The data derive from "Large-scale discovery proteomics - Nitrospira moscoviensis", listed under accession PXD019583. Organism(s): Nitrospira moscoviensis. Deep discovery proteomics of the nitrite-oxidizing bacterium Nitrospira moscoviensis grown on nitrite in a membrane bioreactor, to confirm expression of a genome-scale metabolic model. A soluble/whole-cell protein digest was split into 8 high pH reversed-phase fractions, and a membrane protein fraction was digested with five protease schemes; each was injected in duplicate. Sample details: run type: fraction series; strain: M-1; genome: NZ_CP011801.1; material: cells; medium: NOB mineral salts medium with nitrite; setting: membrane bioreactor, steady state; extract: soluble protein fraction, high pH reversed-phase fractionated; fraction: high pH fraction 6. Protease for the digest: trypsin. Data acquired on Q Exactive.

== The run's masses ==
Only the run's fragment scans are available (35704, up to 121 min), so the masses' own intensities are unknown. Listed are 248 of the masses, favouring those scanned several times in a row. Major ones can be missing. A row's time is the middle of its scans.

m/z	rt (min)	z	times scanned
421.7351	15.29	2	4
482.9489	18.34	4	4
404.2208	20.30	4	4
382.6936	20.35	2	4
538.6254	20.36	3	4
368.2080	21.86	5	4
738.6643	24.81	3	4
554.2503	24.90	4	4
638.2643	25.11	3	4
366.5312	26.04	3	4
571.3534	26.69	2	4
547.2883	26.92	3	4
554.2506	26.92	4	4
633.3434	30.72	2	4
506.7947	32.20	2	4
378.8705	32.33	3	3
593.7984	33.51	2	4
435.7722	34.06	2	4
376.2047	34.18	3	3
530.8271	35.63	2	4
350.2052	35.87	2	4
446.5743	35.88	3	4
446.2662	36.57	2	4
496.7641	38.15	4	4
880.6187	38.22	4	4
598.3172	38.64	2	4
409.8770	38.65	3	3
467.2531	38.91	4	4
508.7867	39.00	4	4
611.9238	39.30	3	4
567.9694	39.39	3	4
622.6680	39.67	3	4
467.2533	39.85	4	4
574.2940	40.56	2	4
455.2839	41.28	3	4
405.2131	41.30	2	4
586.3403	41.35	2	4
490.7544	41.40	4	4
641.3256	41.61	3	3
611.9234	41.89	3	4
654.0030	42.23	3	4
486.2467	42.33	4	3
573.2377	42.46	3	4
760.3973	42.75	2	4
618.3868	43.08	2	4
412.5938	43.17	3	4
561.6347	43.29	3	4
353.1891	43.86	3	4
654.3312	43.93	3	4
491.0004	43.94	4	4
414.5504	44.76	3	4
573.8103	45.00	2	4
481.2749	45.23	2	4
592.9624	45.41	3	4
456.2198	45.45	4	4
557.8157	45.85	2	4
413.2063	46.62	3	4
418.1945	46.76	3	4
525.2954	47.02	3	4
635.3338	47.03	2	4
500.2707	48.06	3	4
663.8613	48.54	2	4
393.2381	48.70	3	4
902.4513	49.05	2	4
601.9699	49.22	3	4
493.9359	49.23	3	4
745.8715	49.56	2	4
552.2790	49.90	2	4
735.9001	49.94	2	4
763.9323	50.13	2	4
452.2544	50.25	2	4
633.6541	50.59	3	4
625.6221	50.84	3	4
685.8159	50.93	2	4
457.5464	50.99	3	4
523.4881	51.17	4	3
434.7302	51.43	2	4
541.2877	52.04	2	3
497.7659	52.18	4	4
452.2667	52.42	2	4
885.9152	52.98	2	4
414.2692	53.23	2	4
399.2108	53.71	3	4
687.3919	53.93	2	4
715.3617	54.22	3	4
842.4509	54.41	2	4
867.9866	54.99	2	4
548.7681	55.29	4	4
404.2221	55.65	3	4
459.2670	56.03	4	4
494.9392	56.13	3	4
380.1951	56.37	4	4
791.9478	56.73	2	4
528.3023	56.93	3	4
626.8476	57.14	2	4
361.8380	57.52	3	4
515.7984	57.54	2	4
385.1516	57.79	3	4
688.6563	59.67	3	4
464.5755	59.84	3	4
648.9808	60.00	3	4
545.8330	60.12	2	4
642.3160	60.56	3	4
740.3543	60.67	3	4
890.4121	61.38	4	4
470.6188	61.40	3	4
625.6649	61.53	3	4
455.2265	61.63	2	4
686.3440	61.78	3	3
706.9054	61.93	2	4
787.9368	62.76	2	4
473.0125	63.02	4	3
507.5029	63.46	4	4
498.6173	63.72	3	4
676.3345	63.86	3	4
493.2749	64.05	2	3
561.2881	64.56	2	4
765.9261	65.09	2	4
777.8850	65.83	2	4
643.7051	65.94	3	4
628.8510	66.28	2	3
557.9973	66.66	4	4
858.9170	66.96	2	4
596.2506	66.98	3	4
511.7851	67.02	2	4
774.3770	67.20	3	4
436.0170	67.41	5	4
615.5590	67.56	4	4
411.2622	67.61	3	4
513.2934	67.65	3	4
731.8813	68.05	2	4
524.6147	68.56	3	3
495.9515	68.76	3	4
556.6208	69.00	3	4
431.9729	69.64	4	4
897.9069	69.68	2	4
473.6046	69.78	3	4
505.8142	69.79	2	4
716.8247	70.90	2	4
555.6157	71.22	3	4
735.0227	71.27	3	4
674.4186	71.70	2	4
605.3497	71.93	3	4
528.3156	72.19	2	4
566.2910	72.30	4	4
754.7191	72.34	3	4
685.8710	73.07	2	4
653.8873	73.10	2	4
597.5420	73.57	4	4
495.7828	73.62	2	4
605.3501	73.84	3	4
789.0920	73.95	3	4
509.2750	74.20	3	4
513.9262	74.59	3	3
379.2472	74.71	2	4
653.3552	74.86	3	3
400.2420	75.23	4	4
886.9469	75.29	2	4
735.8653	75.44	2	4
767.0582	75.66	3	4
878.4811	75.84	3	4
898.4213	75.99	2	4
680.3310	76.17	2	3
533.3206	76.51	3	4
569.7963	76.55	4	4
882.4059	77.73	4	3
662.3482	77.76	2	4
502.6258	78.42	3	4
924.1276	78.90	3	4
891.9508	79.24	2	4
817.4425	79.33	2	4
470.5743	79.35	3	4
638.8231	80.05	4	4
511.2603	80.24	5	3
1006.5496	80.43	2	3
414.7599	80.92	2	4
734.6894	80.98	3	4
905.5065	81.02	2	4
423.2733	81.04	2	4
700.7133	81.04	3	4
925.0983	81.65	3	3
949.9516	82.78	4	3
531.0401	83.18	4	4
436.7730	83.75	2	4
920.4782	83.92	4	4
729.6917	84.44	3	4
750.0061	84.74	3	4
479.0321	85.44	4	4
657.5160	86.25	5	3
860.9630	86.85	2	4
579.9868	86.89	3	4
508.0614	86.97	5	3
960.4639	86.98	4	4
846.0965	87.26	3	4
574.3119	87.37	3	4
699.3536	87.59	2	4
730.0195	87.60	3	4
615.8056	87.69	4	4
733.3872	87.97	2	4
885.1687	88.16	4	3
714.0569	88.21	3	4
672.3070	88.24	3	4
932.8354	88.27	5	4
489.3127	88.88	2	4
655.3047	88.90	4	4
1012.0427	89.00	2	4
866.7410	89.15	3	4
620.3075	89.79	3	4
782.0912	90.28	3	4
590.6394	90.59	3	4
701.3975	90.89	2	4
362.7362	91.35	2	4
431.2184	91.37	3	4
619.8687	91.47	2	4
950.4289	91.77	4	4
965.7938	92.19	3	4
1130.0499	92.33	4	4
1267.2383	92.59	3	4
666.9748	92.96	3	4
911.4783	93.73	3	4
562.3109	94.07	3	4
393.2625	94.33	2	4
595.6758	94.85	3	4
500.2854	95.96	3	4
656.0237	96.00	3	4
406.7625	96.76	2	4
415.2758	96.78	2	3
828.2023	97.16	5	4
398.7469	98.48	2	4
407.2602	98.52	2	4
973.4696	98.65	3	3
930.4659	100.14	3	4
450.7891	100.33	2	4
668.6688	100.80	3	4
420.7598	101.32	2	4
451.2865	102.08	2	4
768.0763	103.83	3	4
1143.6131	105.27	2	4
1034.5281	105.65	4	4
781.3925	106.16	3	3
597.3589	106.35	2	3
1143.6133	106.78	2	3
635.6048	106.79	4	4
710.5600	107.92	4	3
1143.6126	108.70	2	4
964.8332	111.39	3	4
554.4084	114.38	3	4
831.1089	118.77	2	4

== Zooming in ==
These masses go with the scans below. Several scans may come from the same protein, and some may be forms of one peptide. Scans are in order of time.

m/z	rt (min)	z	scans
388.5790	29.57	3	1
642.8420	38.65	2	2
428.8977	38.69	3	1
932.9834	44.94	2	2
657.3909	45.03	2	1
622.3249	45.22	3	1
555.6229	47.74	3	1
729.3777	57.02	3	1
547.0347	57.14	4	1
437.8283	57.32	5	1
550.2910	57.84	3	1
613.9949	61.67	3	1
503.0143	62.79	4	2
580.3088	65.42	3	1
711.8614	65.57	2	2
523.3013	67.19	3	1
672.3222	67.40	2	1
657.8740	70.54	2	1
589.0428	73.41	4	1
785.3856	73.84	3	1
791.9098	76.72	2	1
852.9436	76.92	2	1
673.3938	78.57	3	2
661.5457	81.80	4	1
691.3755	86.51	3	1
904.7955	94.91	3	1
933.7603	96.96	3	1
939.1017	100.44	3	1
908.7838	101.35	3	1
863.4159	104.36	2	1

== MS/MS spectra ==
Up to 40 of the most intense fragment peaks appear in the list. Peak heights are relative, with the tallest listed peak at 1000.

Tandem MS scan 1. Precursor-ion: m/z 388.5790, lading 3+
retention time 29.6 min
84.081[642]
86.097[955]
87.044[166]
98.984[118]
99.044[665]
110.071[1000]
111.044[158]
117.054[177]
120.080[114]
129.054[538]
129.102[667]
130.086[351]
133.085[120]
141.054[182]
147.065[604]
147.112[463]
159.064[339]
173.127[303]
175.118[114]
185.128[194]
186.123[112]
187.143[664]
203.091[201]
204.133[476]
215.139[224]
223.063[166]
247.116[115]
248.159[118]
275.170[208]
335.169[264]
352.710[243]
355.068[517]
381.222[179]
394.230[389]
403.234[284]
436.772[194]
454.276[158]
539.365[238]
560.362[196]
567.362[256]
What each peak is:
y1 147.112
b4 454.276
b5 567.362
b6++ 352.710
b7++ 403.234
y1-H2O 129.102
y1-NH3 130.086
b3-H2O++ 175.118
b7-H2O++ 394.230
a5 539.365
Imm-K-NH3 84.081
Imm-L/I 86.097
Imm-H 110.071
Interpretation: RPLSLHTLVK, secure

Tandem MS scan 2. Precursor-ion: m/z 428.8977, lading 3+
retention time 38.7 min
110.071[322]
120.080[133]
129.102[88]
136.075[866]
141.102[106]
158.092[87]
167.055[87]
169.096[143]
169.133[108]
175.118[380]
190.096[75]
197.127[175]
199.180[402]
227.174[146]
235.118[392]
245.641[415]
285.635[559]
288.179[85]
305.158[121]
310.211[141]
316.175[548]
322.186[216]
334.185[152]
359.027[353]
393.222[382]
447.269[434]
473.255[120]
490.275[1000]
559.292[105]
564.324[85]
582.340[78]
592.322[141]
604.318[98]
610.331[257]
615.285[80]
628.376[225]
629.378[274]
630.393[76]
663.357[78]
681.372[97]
What each peak is:
y1 175.118
y2 322.186
y3 393.222
y4 490.275
y4++ 245.641
y5 604.318
b2 235.118
b3 334.185
b4 447.269
b5 610.331
b6 681.372
y1-NH3 158.092
y2-NH3 305.158
b3-H2O 316.175
b5-H2O 592.322
b6-H2O 663.357
a5 582.340
PA-CO internal 141.102
PA internal 169.096
PV-CO internal 169.133
PV internal 197.127
PVI internal 310.211
Imm-H 110.071
Imm-F 120.080
Imm-Y 136.075
Interpretation: HPVIYANPAFR, secure

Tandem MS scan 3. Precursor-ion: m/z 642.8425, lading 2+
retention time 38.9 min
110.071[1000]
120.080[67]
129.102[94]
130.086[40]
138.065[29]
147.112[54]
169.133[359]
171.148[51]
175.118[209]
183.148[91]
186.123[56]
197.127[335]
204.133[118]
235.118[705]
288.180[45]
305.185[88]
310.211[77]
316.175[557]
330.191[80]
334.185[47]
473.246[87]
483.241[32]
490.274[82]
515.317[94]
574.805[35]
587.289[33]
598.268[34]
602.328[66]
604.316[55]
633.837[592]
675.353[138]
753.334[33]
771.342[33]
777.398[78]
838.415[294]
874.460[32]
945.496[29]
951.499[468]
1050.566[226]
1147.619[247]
Same neutral mass as scan 2, in a different charge state and at about the same time. The peaks in common include scan 2's b2, b3, y1, y4 and y5.
What each peak is:
y1 175.118
y4 490.274
y5 604.316
y6 675.353
y7 838.415
y8 951.499
y9 1050.566
y10 1147.619
b2 235.118
b3 334.185
y4-NH3 473.246
y5-NH3 587.289
b3-H2O 316.175
b7-H2O 777.398
b9-H2O 945.496
precursor-H2O++ 633.837
PV-CO internal 169.133
PV internal 197.127
PVI internal 310.211
Imm-H 110.071
Imm-F 120.080
Interpretation: HPVIYANPAFR, secure

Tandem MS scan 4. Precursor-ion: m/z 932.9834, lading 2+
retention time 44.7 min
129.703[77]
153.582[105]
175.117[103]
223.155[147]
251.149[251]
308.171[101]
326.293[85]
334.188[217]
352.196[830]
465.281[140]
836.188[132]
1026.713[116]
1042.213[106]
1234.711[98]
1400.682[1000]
What each peak is:
y1 175.117
y12 1400.682
b3 352.196
b4 465.281
b3-H2O 334.188
HL-CO internal 223.155
HL internal 251.149
Interpretation: ITHLPTGIVVQC(cam)QNER, uncertain

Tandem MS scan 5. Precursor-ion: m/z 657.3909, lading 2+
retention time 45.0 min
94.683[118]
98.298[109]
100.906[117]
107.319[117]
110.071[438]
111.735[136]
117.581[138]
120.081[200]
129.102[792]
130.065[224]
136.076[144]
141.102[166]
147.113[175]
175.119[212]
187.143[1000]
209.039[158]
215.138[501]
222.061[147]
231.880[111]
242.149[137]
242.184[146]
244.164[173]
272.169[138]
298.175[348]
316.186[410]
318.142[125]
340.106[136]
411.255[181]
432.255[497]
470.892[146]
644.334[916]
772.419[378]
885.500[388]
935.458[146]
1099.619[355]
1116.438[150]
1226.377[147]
What each peak is:
y1 175.119
y4 432.255
y6 644.334
y7 772.419
y8 885.500
b2 215.138
b3 316.186
b3-H2O 298.175
b4-H2O 411.255
a2 187.143
LK internal 242.184
Interpretation: TITILKPDGLSR, secure

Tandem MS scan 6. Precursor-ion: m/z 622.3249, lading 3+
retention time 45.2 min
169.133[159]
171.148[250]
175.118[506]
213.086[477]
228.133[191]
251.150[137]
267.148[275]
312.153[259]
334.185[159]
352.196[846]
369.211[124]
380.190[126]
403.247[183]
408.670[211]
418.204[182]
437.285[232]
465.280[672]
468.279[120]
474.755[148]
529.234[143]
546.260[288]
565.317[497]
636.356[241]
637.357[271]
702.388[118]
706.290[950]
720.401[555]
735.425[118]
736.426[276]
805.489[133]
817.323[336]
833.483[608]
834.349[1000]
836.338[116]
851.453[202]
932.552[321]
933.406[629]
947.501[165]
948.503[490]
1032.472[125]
What each peak is:
y1 175.118
y3 418.204
y4 546.260
y5 706.290
y6 834.349
b3 352.196
b4 465.280
b7 720.401
b8 833.483
b9 932.552
y4-NH3 529.234
y6-NH3 817.323
y6-H2O++ 408.670
b3-H2O 334.185
b7-H2O 702.388
a4 437.285
a8 805.489
VQ internal 228.133
HL internal 251.150
LPTG internal 369.211
PTGIV internal 468.279
Interpretation: ITHLPTGIVVQC(cam)QNER, secure
Probably mixed in: FFPDVAPGHVR, 2+, precursor 621.32. Ions: y5 565.317, y6 636.356, y7 735.425, y9 947.501

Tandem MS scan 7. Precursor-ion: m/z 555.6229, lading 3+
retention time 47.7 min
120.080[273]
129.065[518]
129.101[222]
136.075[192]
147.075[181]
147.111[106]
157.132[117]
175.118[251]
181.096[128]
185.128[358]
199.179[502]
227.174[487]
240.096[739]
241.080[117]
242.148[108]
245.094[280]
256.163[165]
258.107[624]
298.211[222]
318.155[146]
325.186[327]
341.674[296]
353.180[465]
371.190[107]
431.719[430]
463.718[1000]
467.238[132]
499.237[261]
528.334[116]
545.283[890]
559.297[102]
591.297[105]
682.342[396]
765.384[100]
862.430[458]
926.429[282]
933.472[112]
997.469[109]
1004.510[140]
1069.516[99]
What each peak is:
y1 175.118
y4 545.283
y5 682.342
y5++ 341.674
y7 926.429
y7++ 463.718
y8 997.469
y8++ 499.237
y10++ 591.297
b2 258.107
b3 371.190
y6-CH4SO 765.384
y7-CH4SO 862.430
y7-CH4SO++ 431.719
y8-CH4SO 933.472
y8-CH4SO++ 467.238
y9-CH4SO 1004.510
y10-CH4SO++ 559.297
b2-H2O 240.096
b2-NH3 241.080
b3-H2O 353.180
LA-CO internal 157.132
LA internal 185.128
II-CO internal 199.179
II internal 227.174
QI internal 242.148
PM(ox) internal 245.094
LAA internal 256.163
ILA internal 298.211
Interpretation: EQIILAAPM(ox)HPLC(cam)R, secure

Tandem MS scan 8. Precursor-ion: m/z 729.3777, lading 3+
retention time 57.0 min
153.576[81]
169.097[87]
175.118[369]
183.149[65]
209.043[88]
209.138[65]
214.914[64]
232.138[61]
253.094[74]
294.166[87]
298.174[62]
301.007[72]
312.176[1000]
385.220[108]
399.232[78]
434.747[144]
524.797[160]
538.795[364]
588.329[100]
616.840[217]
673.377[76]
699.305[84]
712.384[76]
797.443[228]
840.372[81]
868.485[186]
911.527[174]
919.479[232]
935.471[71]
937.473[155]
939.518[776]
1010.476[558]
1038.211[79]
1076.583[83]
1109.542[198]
What each peak is:
y1 175.118
y2 312.176
y6 840.372
y8 1010.476
y9 1109.542
b3 385.220
b7 797.443
b7++ 399.232
b8 868.485
b8++ 434.747
b9 939.518
b10 1076.583
b10++ 538.795
b11++ 588.329
b12++ 616.840
b13++ 673.377
b17++ 937.473
y2-H2O 294.166
a9 911.527
HD internal 253.094
Interpretation: RLDLAVEAAHVGIFEHDHR at M+1, secure

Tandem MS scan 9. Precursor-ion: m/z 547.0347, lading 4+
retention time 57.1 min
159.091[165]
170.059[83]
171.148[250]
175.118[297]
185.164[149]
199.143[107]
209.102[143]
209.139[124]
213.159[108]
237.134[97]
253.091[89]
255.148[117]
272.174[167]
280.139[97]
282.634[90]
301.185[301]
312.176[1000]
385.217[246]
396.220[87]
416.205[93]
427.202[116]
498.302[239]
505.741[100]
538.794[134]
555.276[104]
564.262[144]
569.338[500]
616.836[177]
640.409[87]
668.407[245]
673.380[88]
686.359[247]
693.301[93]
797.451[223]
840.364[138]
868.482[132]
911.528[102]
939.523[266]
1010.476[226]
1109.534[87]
What each peak is:
y1 175.118
y2 312.176
y3 427.202
y4 564.262
y4++ 282.634
y5 693.301
y6 840.364
y8 1010.476
y8++ 505.741
y9 1109.534
y9++ 555.276
y10+++ 416.205
b3 385.217
b4 498.302
b5 569.338
b6 668.407
b7 797.451
b8 868.482
b9 939.523
b10++ 538.794
b12++ 616.836
b13++ 673.380
a6 640.409
a9 911.528
AH internal 209.102
HV-CO internal 209.139
HV internal 237.134
HD internal 253.091
AAH internal 280.139
Interpretation: RLDLAVEAAHVGIFEHDHR, secure

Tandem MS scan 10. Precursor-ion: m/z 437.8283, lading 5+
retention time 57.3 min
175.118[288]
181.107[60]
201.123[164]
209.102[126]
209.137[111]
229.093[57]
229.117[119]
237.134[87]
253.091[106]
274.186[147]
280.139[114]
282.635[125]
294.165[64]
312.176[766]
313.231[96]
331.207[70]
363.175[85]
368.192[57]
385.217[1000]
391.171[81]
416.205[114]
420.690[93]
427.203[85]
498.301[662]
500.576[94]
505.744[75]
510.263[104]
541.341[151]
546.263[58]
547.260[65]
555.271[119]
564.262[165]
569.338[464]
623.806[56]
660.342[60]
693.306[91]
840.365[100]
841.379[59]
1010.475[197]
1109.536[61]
The same neutral mass as scan 9, at another charge and at about the same time. Recurring here: that scan's y4++, y5, y6, y8, y8++, y9, y9++ and y10+++.
What each peak is:
y1 175.118
y2 312.176
y3 427.203
y4 564.262
y4++ 282.635
y5 693.306
y6 840.365
y6++ 420.690
y8 1010.475
y8++ 505.744
y9 1109.536
y9++ 555.271
y10++ 623.806
y10+++ 416.205
b3 385.217
b4 498.301
b5 569.338
y2-H2O 294.165
b3-NH3 368.192
a5 541.341
AH-CO internal 181.107
LD-CO internal 201.123
AH internal 209.102
HV-CO internal 209.137
LD internal 229.117
HV internal 237.134
HD internal 253.091
AAH internal 280.139
Interpretation: RLDLAVEAAHVGIFEHDHR, secure

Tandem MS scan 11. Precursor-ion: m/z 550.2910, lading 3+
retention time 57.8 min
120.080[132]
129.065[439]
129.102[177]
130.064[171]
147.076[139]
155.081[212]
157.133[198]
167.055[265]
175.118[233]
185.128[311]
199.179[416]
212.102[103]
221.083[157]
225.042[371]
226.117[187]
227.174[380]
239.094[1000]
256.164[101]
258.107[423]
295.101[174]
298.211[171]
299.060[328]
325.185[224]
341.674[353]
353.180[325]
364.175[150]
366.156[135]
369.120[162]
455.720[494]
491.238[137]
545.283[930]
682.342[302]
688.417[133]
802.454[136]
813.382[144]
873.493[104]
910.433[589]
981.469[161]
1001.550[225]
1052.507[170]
Relative to scan 7, this peptide measures about 16.00 Da lighter. Recurring here: that scan's b2, y1, y4, y5 and y5++. Moved by the same mass, divided by the ion's charge: scan 7's y7 to 910.433, y7++ to 455.720, y8 to 981.469, y8++ to 491.238.
What each peak is:
y1 175.118
y4 545.283
y5 682.342
y5++ 341.674
y6 813.382
y7 910.433
y7++ 455.720
y8 981.469
y8++ 491.238
y9 1052.507
b2 258.107
b3-H2O 353.180
LAA internal 256.164
ILA internal 298.211
PMH internal 366.156
Interpretation: EQIILAAPMHPLC(cam)R, secure

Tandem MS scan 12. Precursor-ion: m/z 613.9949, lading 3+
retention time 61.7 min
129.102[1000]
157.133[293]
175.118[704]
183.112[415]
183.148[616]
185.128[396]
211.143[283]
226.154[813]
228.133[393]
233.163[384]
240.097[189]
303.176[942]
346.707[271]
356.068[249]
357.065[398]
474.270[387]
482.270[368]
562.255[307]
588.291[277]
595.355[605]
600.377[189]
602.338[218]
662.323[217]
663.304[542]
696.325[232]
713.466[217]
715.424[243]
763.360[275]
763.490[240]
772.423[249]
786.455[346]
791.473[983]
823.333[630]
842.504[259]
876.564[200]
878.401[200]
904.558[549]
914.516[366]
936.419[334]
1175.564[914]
What each peak is:
y1 175.118
y2 303.176
y5 562.255
y6 663.304
y7 823.333
y8 936.419
b4 482.270
b5 595.355
b6++ 346.707
b7 791.473
b8 904.558
a8 876.564
Interpretation: LRPDLPVILC(cam)TGSDQR, secure

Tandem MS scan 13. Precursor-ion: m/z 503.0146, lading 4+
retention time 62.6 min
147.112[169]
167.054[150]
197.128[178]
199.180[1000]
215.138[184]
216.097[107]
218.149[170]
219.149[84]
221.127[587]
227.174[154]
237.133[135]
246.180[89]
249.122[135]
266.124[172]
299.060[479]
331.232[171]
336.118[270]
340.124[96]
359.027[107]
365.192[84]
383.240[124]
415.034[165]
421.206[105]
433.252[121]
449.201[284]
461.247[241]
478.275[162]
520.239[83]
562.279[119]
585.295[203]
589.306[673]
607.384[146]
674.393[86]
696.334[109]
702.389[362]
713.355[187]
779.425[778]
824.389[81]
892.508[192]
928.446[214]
What each peak is:
y1 147.112
y2 246.180
y3 383.240
y5 585.295
y6 713.355
y7++ 421.206
y8 928.446
y6-NH3 696.334
y7-NH3 824.389
b4-H2O 461.247
b5-H2O 589.306
b6-H2O 702.389
a2 215.138
SDH internal 340.124
VHQ internal 365.192
LVHQ internal 478.275
Interpretation: ELVHQLLTFSQQSDHVK, probable

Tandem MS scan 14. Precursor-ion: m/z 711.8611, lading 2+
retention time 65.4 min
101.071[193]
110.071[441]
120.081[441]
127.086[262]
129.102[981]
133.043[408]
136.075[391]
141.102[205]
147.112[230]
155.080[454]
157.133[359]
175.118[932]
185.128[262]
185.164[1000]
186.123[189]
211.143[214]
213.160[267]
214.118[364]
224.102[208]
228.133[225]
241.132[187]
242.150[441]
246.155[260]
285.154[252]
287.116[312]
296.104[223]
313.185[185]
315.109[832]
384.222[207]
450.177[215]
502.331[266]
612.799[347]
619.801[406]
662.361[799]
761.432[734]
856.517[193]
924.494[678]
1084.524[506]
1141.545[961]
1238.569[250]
What each peak is:
y1 175.118
y4 502.331
y5 662.361
y6 761.432
y7 924.494
y8 1084.524
y9 1141.545
y10++ 619.801
b2 185.128
a2 157.133
PGC(cam) internal 315.109
Imm-C(cam) 133.043
Imm-Y 136.075
Interpretation: LAPGC(cam)YVC(cam)LTIR, secure

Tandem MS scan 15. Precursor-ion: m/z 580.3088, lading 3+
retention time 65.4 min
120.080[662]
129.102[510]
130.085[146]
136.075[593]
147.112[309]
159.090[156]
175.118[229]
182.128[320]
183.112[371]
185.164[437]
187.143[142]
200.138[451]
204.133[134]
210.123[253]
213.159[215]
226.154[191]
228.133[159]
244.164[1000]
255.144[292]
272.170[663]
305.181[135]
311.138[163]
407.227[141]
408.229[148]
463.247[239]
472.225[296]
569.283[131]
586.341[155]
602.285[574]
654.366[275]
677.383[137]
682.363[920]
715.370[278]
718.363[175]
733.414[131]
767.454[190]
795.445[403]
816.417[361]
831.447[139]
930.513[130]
What each peak is:
y1 175.118
y2 272.170
y5 602.285
y6 715.370
y7 816.417
b3 472.225
b4 569.283
b5 682.363
b6 795.445
y2-NH3 255.144
a5 654.366
a6 767.454
Imm-W 159.090
Interpretation: RWEPLLQTLSNEPR, secure

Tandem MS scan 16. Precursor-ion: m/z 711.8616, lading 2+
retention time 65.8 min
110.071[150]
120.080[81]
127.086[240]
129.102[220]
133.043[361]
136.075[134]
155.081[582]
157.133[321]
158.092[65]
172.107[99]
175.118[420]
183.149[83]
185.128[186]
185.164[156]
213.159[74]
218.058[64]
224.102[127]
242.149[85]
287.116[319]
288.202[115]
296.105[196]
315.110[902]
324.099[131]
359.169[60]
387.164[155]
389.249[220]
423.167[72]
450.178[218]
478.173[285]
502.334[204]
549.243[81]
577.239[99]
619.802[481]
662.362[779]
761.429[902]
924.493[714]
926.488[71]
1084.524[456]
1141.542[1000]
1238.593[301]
The same precursor as scan 14 and at about the same time. The peaks in common include that scan's y1, y4, y5, y6, y7, y8, y9 and y10++.
What each peak is:
y1 175.118
y2 288.202
y3 389.249
y4 502.334
y5 662.362
y6 761.429
y7 924.493
y8 1084.524
y9 1141.542
y10 1238.593
y10++ 619.802
b2 185.128
y1-NH3 158.092
a2 157.133
PG-CO internal 127.086
PG internal 155.081
GC(cam) internal 218.058
C(cam)Y-CO internal 296.105
PGC(cam) internal 315.110
C(cam)Y internal 324.099
C(cam)YV internal 423.167
PGC(cam)Y internal 478.173
PGC(cam)YV internal 577.239
Imm-C(cam) 133.043
Imm-Y 136.075
Interpretation: LAPGC(cam)YVC(cam)LTIR, secure

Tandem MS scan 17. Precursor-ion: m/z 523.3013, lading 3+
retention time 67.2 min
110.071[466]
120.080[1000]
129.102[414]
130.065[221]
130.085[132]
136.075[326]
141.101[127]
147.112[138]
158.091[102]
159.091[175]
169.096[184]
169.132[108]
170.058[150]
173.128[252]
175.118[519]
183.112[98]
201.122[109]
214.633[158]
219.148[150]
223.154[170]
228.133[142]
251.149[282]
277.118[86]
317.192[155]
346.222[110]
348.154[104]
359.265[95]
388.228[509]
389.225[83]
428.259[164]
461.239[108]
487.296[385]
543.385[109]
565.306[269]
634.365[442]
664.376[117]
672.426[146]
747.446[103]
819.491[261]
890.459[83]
What each peak is:
y1 175.118
y3 317.192
y4 388.228
y5 487.296
y6 634.365
y7 747.446
b2 251.149
y1-NH3 158.091
b3-H2O 346.222
a2 223.154
Imm-H 110.071
Imm-F 120.080
Interpretation: HLLKDVDLFVAAAR, secure
Probably mixed in: AGVFEAILVK, 2+, precursor 523.81. Ions: y1 147.112, b3 228.133, y3 359.265, y5 543.385, y6 672.426, y7 819.491

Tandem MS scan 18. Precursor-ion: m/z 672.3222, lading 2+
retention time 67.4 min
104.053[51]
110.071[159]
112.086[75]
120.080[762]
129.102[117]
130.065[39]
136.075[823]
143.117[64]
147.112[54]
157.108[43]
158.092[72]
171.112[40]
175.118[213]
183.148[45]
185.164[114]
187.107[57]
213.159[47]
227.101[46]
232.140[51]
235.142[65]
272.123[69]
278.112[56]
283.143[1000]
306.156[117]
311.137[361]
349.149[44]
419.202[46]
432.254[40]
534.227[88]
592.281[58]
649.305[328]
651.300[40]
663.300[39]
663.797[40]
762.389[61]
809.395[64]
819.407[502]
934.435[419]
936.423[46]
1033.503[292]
What each peak is:
y1 175.118
y2 232.140
y4 432.254
y5 592.281
y6 649.305
y7 762.389
y8 819.407
y9 934.435
y10 1033.503
b2 311.137
y1-H2O 157.108
y1-NH3 158.092
a2 283.143
GL-CO internal 143.117
GL internal 171.112
VDG internal 272.123
Imm-R-NH3 112.086
Imm-F 120.080
Imm-Y 136.075
Interpretation: FYVDGLGC(cam)SLGR, secure

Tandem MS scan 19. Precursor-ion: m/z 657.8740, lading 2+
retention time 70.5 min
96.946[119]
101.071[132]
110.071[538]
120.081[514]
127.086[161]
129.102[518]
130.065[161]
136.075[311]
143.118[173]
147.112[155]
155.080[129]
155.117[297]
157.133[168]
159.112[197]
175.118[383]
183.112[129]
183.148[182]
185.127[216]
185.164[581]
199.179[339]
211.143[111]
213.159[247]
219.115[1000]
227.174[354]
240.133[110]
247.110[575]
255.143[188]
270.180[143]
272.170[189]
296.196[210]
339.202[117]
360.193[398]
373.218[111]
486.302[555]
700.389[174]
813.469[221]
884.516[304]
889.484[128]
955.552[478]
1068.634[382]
What each peak is:
y1 175.118
y2 272.170
y3 373.218
y4 486.302
y6 700.389
y7 813.469
y8 884.516
y9 955.552
y10 1068.634
b2 247.110
b3 360.193
y2-NH3 255.143
b2-CH4SO 183.112
b3-CH4SO 296.196
a2 219.115
LA-CO internal 157.133
LA internal 185.127
VL-CO internal 185.164
VL internal 213.159
Interpretation: M(ox)VLAAIVDITPR, secure

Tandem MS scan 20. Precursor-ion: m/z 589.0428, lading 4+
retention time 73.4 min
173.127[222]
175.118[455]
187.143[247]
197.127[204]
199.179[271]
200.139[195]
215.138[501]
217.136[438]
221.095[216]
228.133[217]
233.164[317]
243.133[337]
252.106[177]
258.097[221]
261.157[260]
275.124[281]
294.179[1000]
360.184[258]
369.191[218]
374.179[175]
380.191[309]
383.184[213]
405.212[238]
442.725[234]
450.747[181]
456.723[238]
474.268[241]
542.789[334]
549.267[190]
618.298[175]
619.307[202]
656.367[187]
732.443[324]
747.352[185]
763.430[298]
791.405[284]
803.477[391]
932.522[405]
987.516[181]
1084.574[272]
What each peak is:
y2 294.179
y6 763.430
y7++ 450.747
y8 987.516
y9 1084.574
y9++ 542.789
y18+++ 747.352
b2 243.133
b3 380.191
b5 618.298
b6++ 383.184
b7++ 456.723
y3-H2O 405.212
b6-H2O++ 374.179
a2 215.138
NL-CO internal 200.139
NL internal 228.133
FL-CO internal 233.164
HN internal 252.106
FL internal 261.157
HH internal 275.124
Interpretation: IEHHTFFLEDPSHNLLEFK, secure

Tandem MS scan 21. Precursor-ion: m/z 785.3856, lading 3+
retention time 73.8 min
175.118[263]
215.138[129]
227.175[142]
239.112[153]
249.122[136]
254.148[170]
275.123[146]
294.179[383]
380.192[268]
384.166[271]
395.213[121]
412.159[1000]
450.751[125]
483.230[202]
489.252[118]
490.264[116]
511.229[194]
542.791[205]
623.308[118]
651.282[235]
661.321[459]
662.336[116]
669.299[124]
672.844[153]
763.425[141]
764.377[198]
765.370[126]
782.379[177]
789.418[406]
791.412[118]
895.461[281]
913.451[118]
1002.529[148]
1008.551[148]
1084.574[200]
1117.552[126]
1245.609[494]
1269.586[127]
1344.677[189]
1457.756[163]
What each peak is:
y2 294.179
y6 763.425
y7++ 450.751
y9 1084.574
y9++ 542.791
b3 380.192
b6 765.370
b10 1269.586
a2 215.138
Interpretation: IEHHTFFLEDPSHNLLEFK at M+1, probable

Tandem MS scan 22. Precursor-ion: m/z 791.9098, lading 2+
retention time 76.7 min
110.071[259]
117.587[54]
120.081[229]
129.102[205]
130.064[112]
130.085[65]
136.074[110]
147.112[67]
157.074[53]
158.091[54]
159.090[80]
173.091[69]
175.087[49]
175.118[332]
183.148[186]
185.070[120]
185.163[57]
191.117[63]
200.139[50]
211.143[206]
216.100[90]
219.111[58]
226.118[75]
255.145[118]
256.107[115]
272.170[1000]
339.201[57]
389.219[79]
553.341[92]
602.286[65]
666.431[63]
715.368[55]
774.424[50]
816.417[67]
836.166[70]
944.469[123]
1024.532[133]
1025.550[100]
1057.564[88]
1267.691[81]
Relative to scan 15, the neutral mass is about 156.10 Da lighter. The peaks in common include scan 15's y1, y2, y5, y6 and y7.
What each peak is:
y1 175.118
y2 272.170
y5 602.286
y6 715.368
y7 816.417
y8 944.469
y9 1057.564
y11 1267.691
y1-NH3 158.091
y2-NH3 255.145
PL-CO internal 183.148
PL internal 211.143
Imm-W 159.090
Interpretation: WEPLLQTLSNEPR, secure

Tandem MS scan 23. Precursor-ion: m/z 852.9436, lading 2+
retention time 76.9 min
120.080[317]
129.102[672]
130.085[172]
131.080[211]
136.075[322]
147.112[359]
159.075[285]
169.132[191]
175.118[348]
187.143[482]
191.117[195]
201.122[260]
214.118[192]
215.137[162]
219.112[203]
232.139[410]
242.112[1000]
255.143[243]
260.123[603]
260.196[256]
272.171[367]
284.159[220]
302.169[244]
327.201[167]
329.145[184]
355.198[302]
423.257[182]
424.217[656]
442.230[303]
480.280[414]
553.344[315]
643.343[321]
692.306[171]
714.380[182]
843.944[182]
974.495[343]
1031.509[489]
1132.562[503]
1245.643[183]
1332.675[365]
What each peak is:
y1 147.112
y2 260.196
y3 423.257
y4 480.280
y5 643.343
y6 714.380
y8 974.495
y9 1031.509
y10 1132.562
y11 1245.643
y12 1332.675
b2 159.075
b3 260.123
y1-H2O 129.102
y1-NH3 130.085
b3-H2O 242.112
b4-H2O 355.198
b5-H2O 442.230
a2 131.080
precursor-H2O++ 843.944
TI-CO internal 187.143
IS internal 201.122
TI internal 215.137
TIS-H2O internal 284.159
TIS internal 302.169
Imm-Y 136.075
Interpretation: SATISITGPYAYGYLK, secure

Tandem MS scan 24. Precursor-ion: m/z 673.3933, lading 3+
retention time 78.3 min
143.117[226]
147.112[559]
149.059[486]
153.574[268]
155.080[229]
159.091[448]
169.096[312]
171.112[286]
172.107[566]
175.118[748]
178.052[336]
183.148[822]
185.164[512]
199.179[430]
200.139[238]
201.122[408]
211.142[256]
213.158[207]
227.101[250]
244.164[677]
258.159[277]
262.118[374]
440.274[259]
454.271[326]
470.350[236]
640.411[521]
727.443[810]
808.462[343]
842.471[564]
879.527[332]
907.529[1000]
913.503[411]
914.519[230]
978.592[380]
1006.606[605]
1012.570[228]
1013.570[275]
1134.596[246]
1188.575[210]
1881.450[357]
What each peak is:
y1 175.118
y6 640.411
y7 727.443
y8 842.471
y9 913.503
y10 1012.570
b8 808.462
b9 907.529
b9++ 454.271
b10 1006.606
y10 isotope 1013.570
Interpretation: AEALRPLGVVVADSPALALR, probable

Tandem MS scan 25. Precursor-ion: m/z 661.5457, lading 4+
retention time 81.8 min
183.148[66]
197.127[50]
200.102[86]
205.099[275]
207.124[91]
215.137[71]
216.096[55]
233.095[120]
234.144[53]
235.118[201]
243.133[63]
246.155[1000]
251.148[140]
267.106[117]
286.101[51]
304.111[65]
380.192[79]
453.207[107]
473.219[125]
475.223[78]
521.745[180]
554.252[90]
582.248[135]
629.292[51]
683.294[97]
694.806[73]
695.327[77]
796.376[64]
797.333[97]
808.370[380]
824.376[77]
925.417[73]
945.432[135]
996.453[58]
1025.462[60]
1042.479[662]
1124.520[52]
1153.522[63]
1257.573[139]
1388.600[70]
What each peak is:
y2 246.155
y4 475.223
y6 808.370
y7 945.432
y7++ 473.219
y8 1042.479
y8++ 521.745
y10 1257.573
y10++ 629.292
y11 1388.600
y11++ 694.806
b2 233.095
y8-NH3 1025.462
y9-NH3 1153.522
a2 205.099
AQ internal 200.102
PH-CO internal 207.124
EL-CO internal 215.137
SQ internal 216.096
PH internal 235.118
EL internal 243.133
LH internal 251.148
HE internal 267.106
TSD-H2O internal 286.101
TSD internal 304.111
LHE internal 380.192
SDLH internal 453.207
PHFWND internal 797.333
Interpretation: MTSDLHELEAQMSQPHFWNDAR, probable

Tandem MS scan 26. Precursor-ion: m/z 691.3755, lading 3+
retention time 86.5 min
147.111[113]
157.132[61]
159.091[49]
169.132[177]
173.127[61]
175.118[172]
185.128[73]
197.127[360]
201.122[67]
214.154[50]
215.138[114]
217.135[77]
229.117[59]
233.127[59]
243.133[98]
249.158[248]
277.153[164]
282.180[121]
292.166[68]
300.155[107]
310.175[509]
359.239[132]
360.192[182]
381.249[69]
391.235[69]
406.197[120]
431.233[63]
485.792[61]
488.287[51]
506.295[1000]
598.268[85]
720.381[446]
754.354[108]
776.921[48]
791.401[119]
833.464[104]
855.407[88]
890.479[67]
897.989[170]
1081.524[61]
What each peak is:
y1 175.118
y3 359.239
y9++ 485.792
y13++ 720.381
y14++ 776.921
y15++ 833.464
y16++ 897.989
b2 277.153
b3 406.197
a2 249.158
LDA internal 300.155
Interpretation: YLELIPQEDRGAVLDALR at M+1, probable

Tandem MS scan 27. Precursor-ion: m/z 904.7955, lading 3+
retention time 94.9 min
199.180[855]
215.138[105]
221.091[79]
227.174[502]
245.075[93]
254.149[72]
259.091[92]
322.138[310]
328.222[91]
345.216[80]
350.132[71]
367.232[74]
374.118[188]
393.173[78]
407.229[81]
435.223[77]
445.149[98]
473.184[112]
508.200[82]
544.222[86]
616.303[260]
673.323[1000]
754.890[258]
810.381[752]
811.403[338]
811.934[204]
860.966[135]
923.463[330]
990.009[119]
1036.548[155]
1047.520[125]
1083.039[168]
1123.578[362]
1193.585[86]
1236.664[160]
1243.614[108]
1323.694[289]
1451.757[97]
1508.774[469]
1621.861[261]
What each peak is:
y5 616.303
y6 673.323
y7 810.381
y8 923.463
y9 1036.548
y10 1123.578
y11 1236.664
y12 1323.694
y13 1451.757
y14 1508.774
y14++ 754.890
y15 1621.861
y16++ 860.966
y18++ 990.009
y19++ 1047.520
y20++ 1083.039
y23++ 1243.614
b2 227.174
b3 328.222
b4-H2O 367.232
a2 199.180
LT internal 215.138
GY internal 221.091
DE internal 245.075
EE internal 259.091
TGY internal 322.138
YAD internal 350.132
DEE internal 374.118
TGYA internal 393.173
LTGY internal 435.223
DEEV internal 473.184
Interpretation: LLTGYADEEVLGQSLSLLHGPQTDR, secure

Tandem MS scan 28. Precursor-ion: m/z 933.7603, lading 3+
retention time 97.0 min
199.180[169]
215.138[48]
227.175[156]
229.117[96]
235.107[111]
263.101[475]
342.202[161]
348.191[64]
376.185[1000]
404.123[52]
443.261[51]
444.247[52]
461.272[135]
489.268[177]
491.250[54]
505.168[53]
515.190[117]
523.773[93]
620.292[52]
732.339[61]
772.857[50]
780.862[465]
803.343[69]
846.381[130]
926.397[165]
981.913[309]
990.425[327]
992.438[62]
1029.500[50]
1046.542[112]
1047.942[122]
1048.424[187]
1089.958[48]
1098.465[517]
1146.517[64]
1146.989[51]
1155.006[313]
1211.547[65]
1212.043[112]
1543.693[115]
What each peak is:
y3 491.250
y4 620.292
y8 1046.542
y8++ 523.773
y13++ 732.339
y14++ 780.862
y15++ 846.381
y16++ 926.397
y17++ 990.425
y18++ 1047.942
y19++ 1098.465
y20++ 1155.006
y21++ 1211.547
b2 263.101
b3 376.185
b4 489.268
y6-NH3 803.343
y8-NH3 1029.500
y14-NH3 1543.693
y17-NH3++ 981.913
y19-NH3++ 1089.958
a2 235.107
a3 348.191
a4 461.272
LL-CO internal 199.180
IT internal 215.138
LL internal 227.175
DL internal 229.117
DLL internal 342.202
DQC(cam) internal 404.123
TDQC(cam) internal 505.168
PGMGGD internal 515.190
y21++ isotope 1212.043
Interpretation: FDLLITDQC(cam)MPGMGGDLLAEEC(cam)RR at M+2, secure

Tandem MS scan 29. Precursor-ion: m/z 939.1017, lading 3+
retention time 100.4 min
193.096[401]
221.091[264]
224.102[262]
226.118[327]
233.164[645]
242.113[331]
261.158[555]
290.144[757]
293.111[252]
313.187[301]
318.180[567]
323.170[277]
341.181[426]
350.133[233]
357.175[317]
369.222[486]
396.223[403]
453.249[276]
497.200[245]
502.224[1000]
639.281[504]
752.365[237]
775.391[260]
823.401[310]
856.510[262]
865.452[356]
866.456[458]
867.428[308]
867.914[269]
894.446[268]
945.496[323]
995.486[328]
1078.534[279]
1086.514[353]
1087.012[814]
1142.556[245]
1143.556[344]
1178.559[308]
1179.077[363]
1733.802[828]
What each peak is:
y2 290.144
y4 502.224
y5 639.281
y6 752.365
y7 823.401
y8 894.446
y9 995.486
y10 1142.556
y15 1733.802
b2 261.158
b3 318.180
b11 1178.559
a2 233.164
GY-CO internal 193.096
GY internal 221.091
PGS-H2O internal 224.102
PGS internal 242.113
YE internal 293.111
PGSV internal 341.181
GYE internal 350.133
FGYE internal 497.200
y10 isotope 1143.556
Interpretation: IFGYEPGSVMPTYETFTAALHPDDR at M+1, secure

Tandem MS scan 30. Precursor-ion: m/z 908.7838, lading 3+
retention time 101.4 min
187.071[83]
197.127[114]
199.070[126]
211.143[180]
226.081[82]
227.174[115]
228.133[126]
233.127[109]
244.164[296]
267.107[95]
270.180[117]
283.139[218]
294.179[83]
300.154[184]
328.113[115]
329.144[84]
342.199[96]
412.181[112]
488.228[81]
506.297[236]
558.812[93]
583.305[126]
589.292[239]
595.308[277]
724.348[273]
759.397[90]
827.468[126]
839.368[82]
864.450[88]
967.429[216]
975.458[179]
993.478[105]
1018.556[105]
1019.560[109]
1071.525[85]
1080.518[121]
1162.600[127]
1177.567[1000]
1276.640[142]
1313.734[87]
What each peak is:
y4 595.308
y5 724.348
y6 839.368
y8 967.429
y9 1080.518
y10 1177.567
y10++ 589.292
y11 1276.640
b2-H2O 226.081
PGQ internal 283.139
PGQE internal 412.181
Interpretation: ENPGQEFGLYTLVVPLGADEPWHR, probable

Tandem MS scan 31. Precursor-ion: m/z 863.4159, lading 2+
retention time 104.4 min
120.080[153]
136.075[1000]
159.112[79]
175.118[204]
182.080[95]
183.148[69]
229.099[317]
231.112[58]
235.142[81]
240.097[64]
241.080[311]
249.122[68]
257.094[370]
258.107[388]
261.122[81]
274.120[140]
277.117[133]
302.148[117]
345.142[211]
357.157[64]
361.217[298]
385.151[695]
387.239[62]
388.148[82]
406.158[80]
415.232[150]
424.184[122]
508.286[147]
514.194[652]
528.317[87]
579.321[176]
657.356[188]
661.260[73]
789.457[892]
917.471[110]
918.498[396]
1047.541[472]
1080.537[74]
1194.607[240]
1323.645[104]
What each peak is:
y1 175.118
y3 361.217
y4 508.286
y5 579.321
y7 789.457
y8 918.498
y9 1047.541
y10 1194.607
y11 1323.645
b2 274.120
b3-NH3 385.151
b4-NH3 514.194
b5-NH3 661.260
QE-H2O internal 240.097
EF-CO internal 249.122
QE internal 258.107
EF internal 277.117
EFE-H2O internal 388.148
EFE internal 406.158
Imm-F 120.080
Interpretation: C(cam)LQEFEEPIAFSVR at M+1, secure

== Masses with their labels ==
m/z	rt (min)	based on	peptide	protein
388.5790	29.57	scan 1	RPLSLHTLVK	histidine kinase (A0A0K2G6N9)
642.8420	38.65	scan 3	HPVIYANPAFR	histidine kinase (A0A0K2G6N9)
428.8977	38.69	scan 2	HPVIYANPAFR	histidine kinase (A0A0K2G6N9)
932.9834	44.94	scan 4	ITHLPTGIVVQC(cam)QNER (uncertain)	prfB, if the peptide is right
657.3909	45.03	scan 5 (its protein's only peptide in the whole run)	TITILKPDGLSR	Putative Transcriptional regulator (A0A0K2GIE5) (rests on one peptide)
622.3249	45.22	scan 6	ITHLPTGIVVQC(cam)QNER	prfB
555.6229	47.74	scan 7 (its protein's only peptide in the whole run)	EQIILAAPM(ox)HPLC(cam)R	DUF177 domain-containing protein (A0A0K2G832) (rests on one peptide)
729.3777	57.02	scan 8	RLDLAVEAAHVGIFEHDHR at M+1	histidine kinase (A0A0K2G6N9)
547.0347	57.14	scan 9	RLDLAVEAAHVGIFEHDHR	histidine kinase (A0A0K2G6N9)
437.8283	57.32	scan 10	RLDLAVEAAHVGIFEHDHR	histidine kinase (A0A0K2G6N9)
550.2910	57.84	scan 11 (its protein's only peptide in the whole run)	EQIILAAPMHPLC(cam)R	DUF177 domain-containing protein (A0A0K2G832) (rests on one peptide)
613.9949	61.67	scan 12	LRPDLPVILC(cam)TGSDQR	histidine kinase (A0A0K2G6N9)
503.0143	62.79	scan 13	ELVHQLLTFSQQSDHVK	histidine kinase (A0A0K2G6N9)
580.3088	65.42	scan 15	RWEPLLQTLSNEPR	3-hydroxyacid dehydrogenase (A0A0K2GK06)
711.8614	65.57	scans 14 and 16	LAPGC(cam)YVC(cam)LTIR	histidine kinase (A0A0K2G6N9)
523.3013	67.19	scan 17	HLLKDVDLFVAAAR	3-hydroxyacid dehydrogenase (A0A0K2GK06)
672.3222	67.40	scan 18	FYVDGLGC(cam)SLGR	Putative Glyoxalase (A0A0K2GJ78)
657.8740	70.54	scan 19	M(ox)VLAAIVDITPR	histidine kinase (A0A0K2G6N9)
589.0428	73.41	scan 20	IEHHTFFLEDPSHNLLEFK	Putative Glyoxalase (A0A0K2GJ78)
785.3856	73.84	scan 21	IEHHTFFLEDPSHNLLEFK at M+1	Putative Glyoxalase (A0A0K2GJ78)
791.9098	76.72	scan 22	WEPLLQTLSNEPR	3-hydroxyacid dehydrogenase (A0A0K2GK06)
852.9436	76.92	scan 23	SATISITGPYAYGYLK	prfB
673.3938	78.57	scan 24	AEALRPLGVVVADSPALALR	3-hydroxyacid dehydrogenase (A0A0K2GK06)
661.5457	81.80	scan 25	MTSDLHELEAQMSQPHFWNDAR	prfB
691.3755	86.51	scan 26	YLELIPQEDRGAVLDALR at M+1	histidine kinase (A0A0K2G6N9)
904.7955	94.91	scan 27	LLTGYADEEVLGQSLSLLHGPQTDR	histidine kinase (A0A0K2G6N9)
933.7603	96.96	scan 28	FDLLITDQC(cam)MPGMGGDLLAEEC(cam)RR at M+2	histidine kinase (A0A0K2G6N9)
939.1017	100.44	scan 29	IFGYEPGSVMPTYETFTAALHPDDR at M+1	histidine kinase (A0A0K2G6N9)
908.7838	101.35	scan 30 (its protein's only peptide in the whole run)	ENPGQEFGLYTLVVPLGADEPWHR	Mechanosensitive ion channel family protein (A0A0K2GJQ5) (rests on one peptide)
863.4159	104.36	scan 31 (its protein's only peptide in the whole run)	C(cam)LQEFEEPIAFSVR at M+1	DUF177 domain-containing protein (A0A0K2G832) (rests on one peptide)

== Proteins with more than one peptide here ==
- Scans 1, 2, 3, 8, 9, 10, 12, 13, 14, 16, 19, 26, 27, 28 and 29: 11 peptides of histidine kinase (NITMOv2_0173, A0A0K2G6N9). These scans cover residues 53-88, 200-224, 401-412, 425-443, 470-487, 611-637, 713-724 and 854-893 of its 956 residues.
- Scans 6, 23 and 25: 3 peptides of Peptide chain release factor 2 (prfB, A0A0K2GCL6). These scans cover residues 26-47, 174-189 and 259-274 of its 381 residues. Scan 4 may belong here too.
- Scans 7, 11 and 31: 2 peptides of DUF177 domain-containing protein (NITMOv2_0654, A0A0K2G832). These scans cover residues 84-97 and 152-165 of its 206 residues.
- Scans 15, 17, 22 and 24: 4 peptides of 3-hydroxyacid dehydrogenase (NITMOv2_4821, A0A0K2GK06). These scans cover residues 36-55, 143-156 and 234-247 of its 289 residues.
- Scans 18, 20 and 21: 2 peptides of Putative Glyoxalase (NITMOv2_4632, A0A0K2GJ78). These scans cover residues 21-32 and 103-121 of its 144 residues.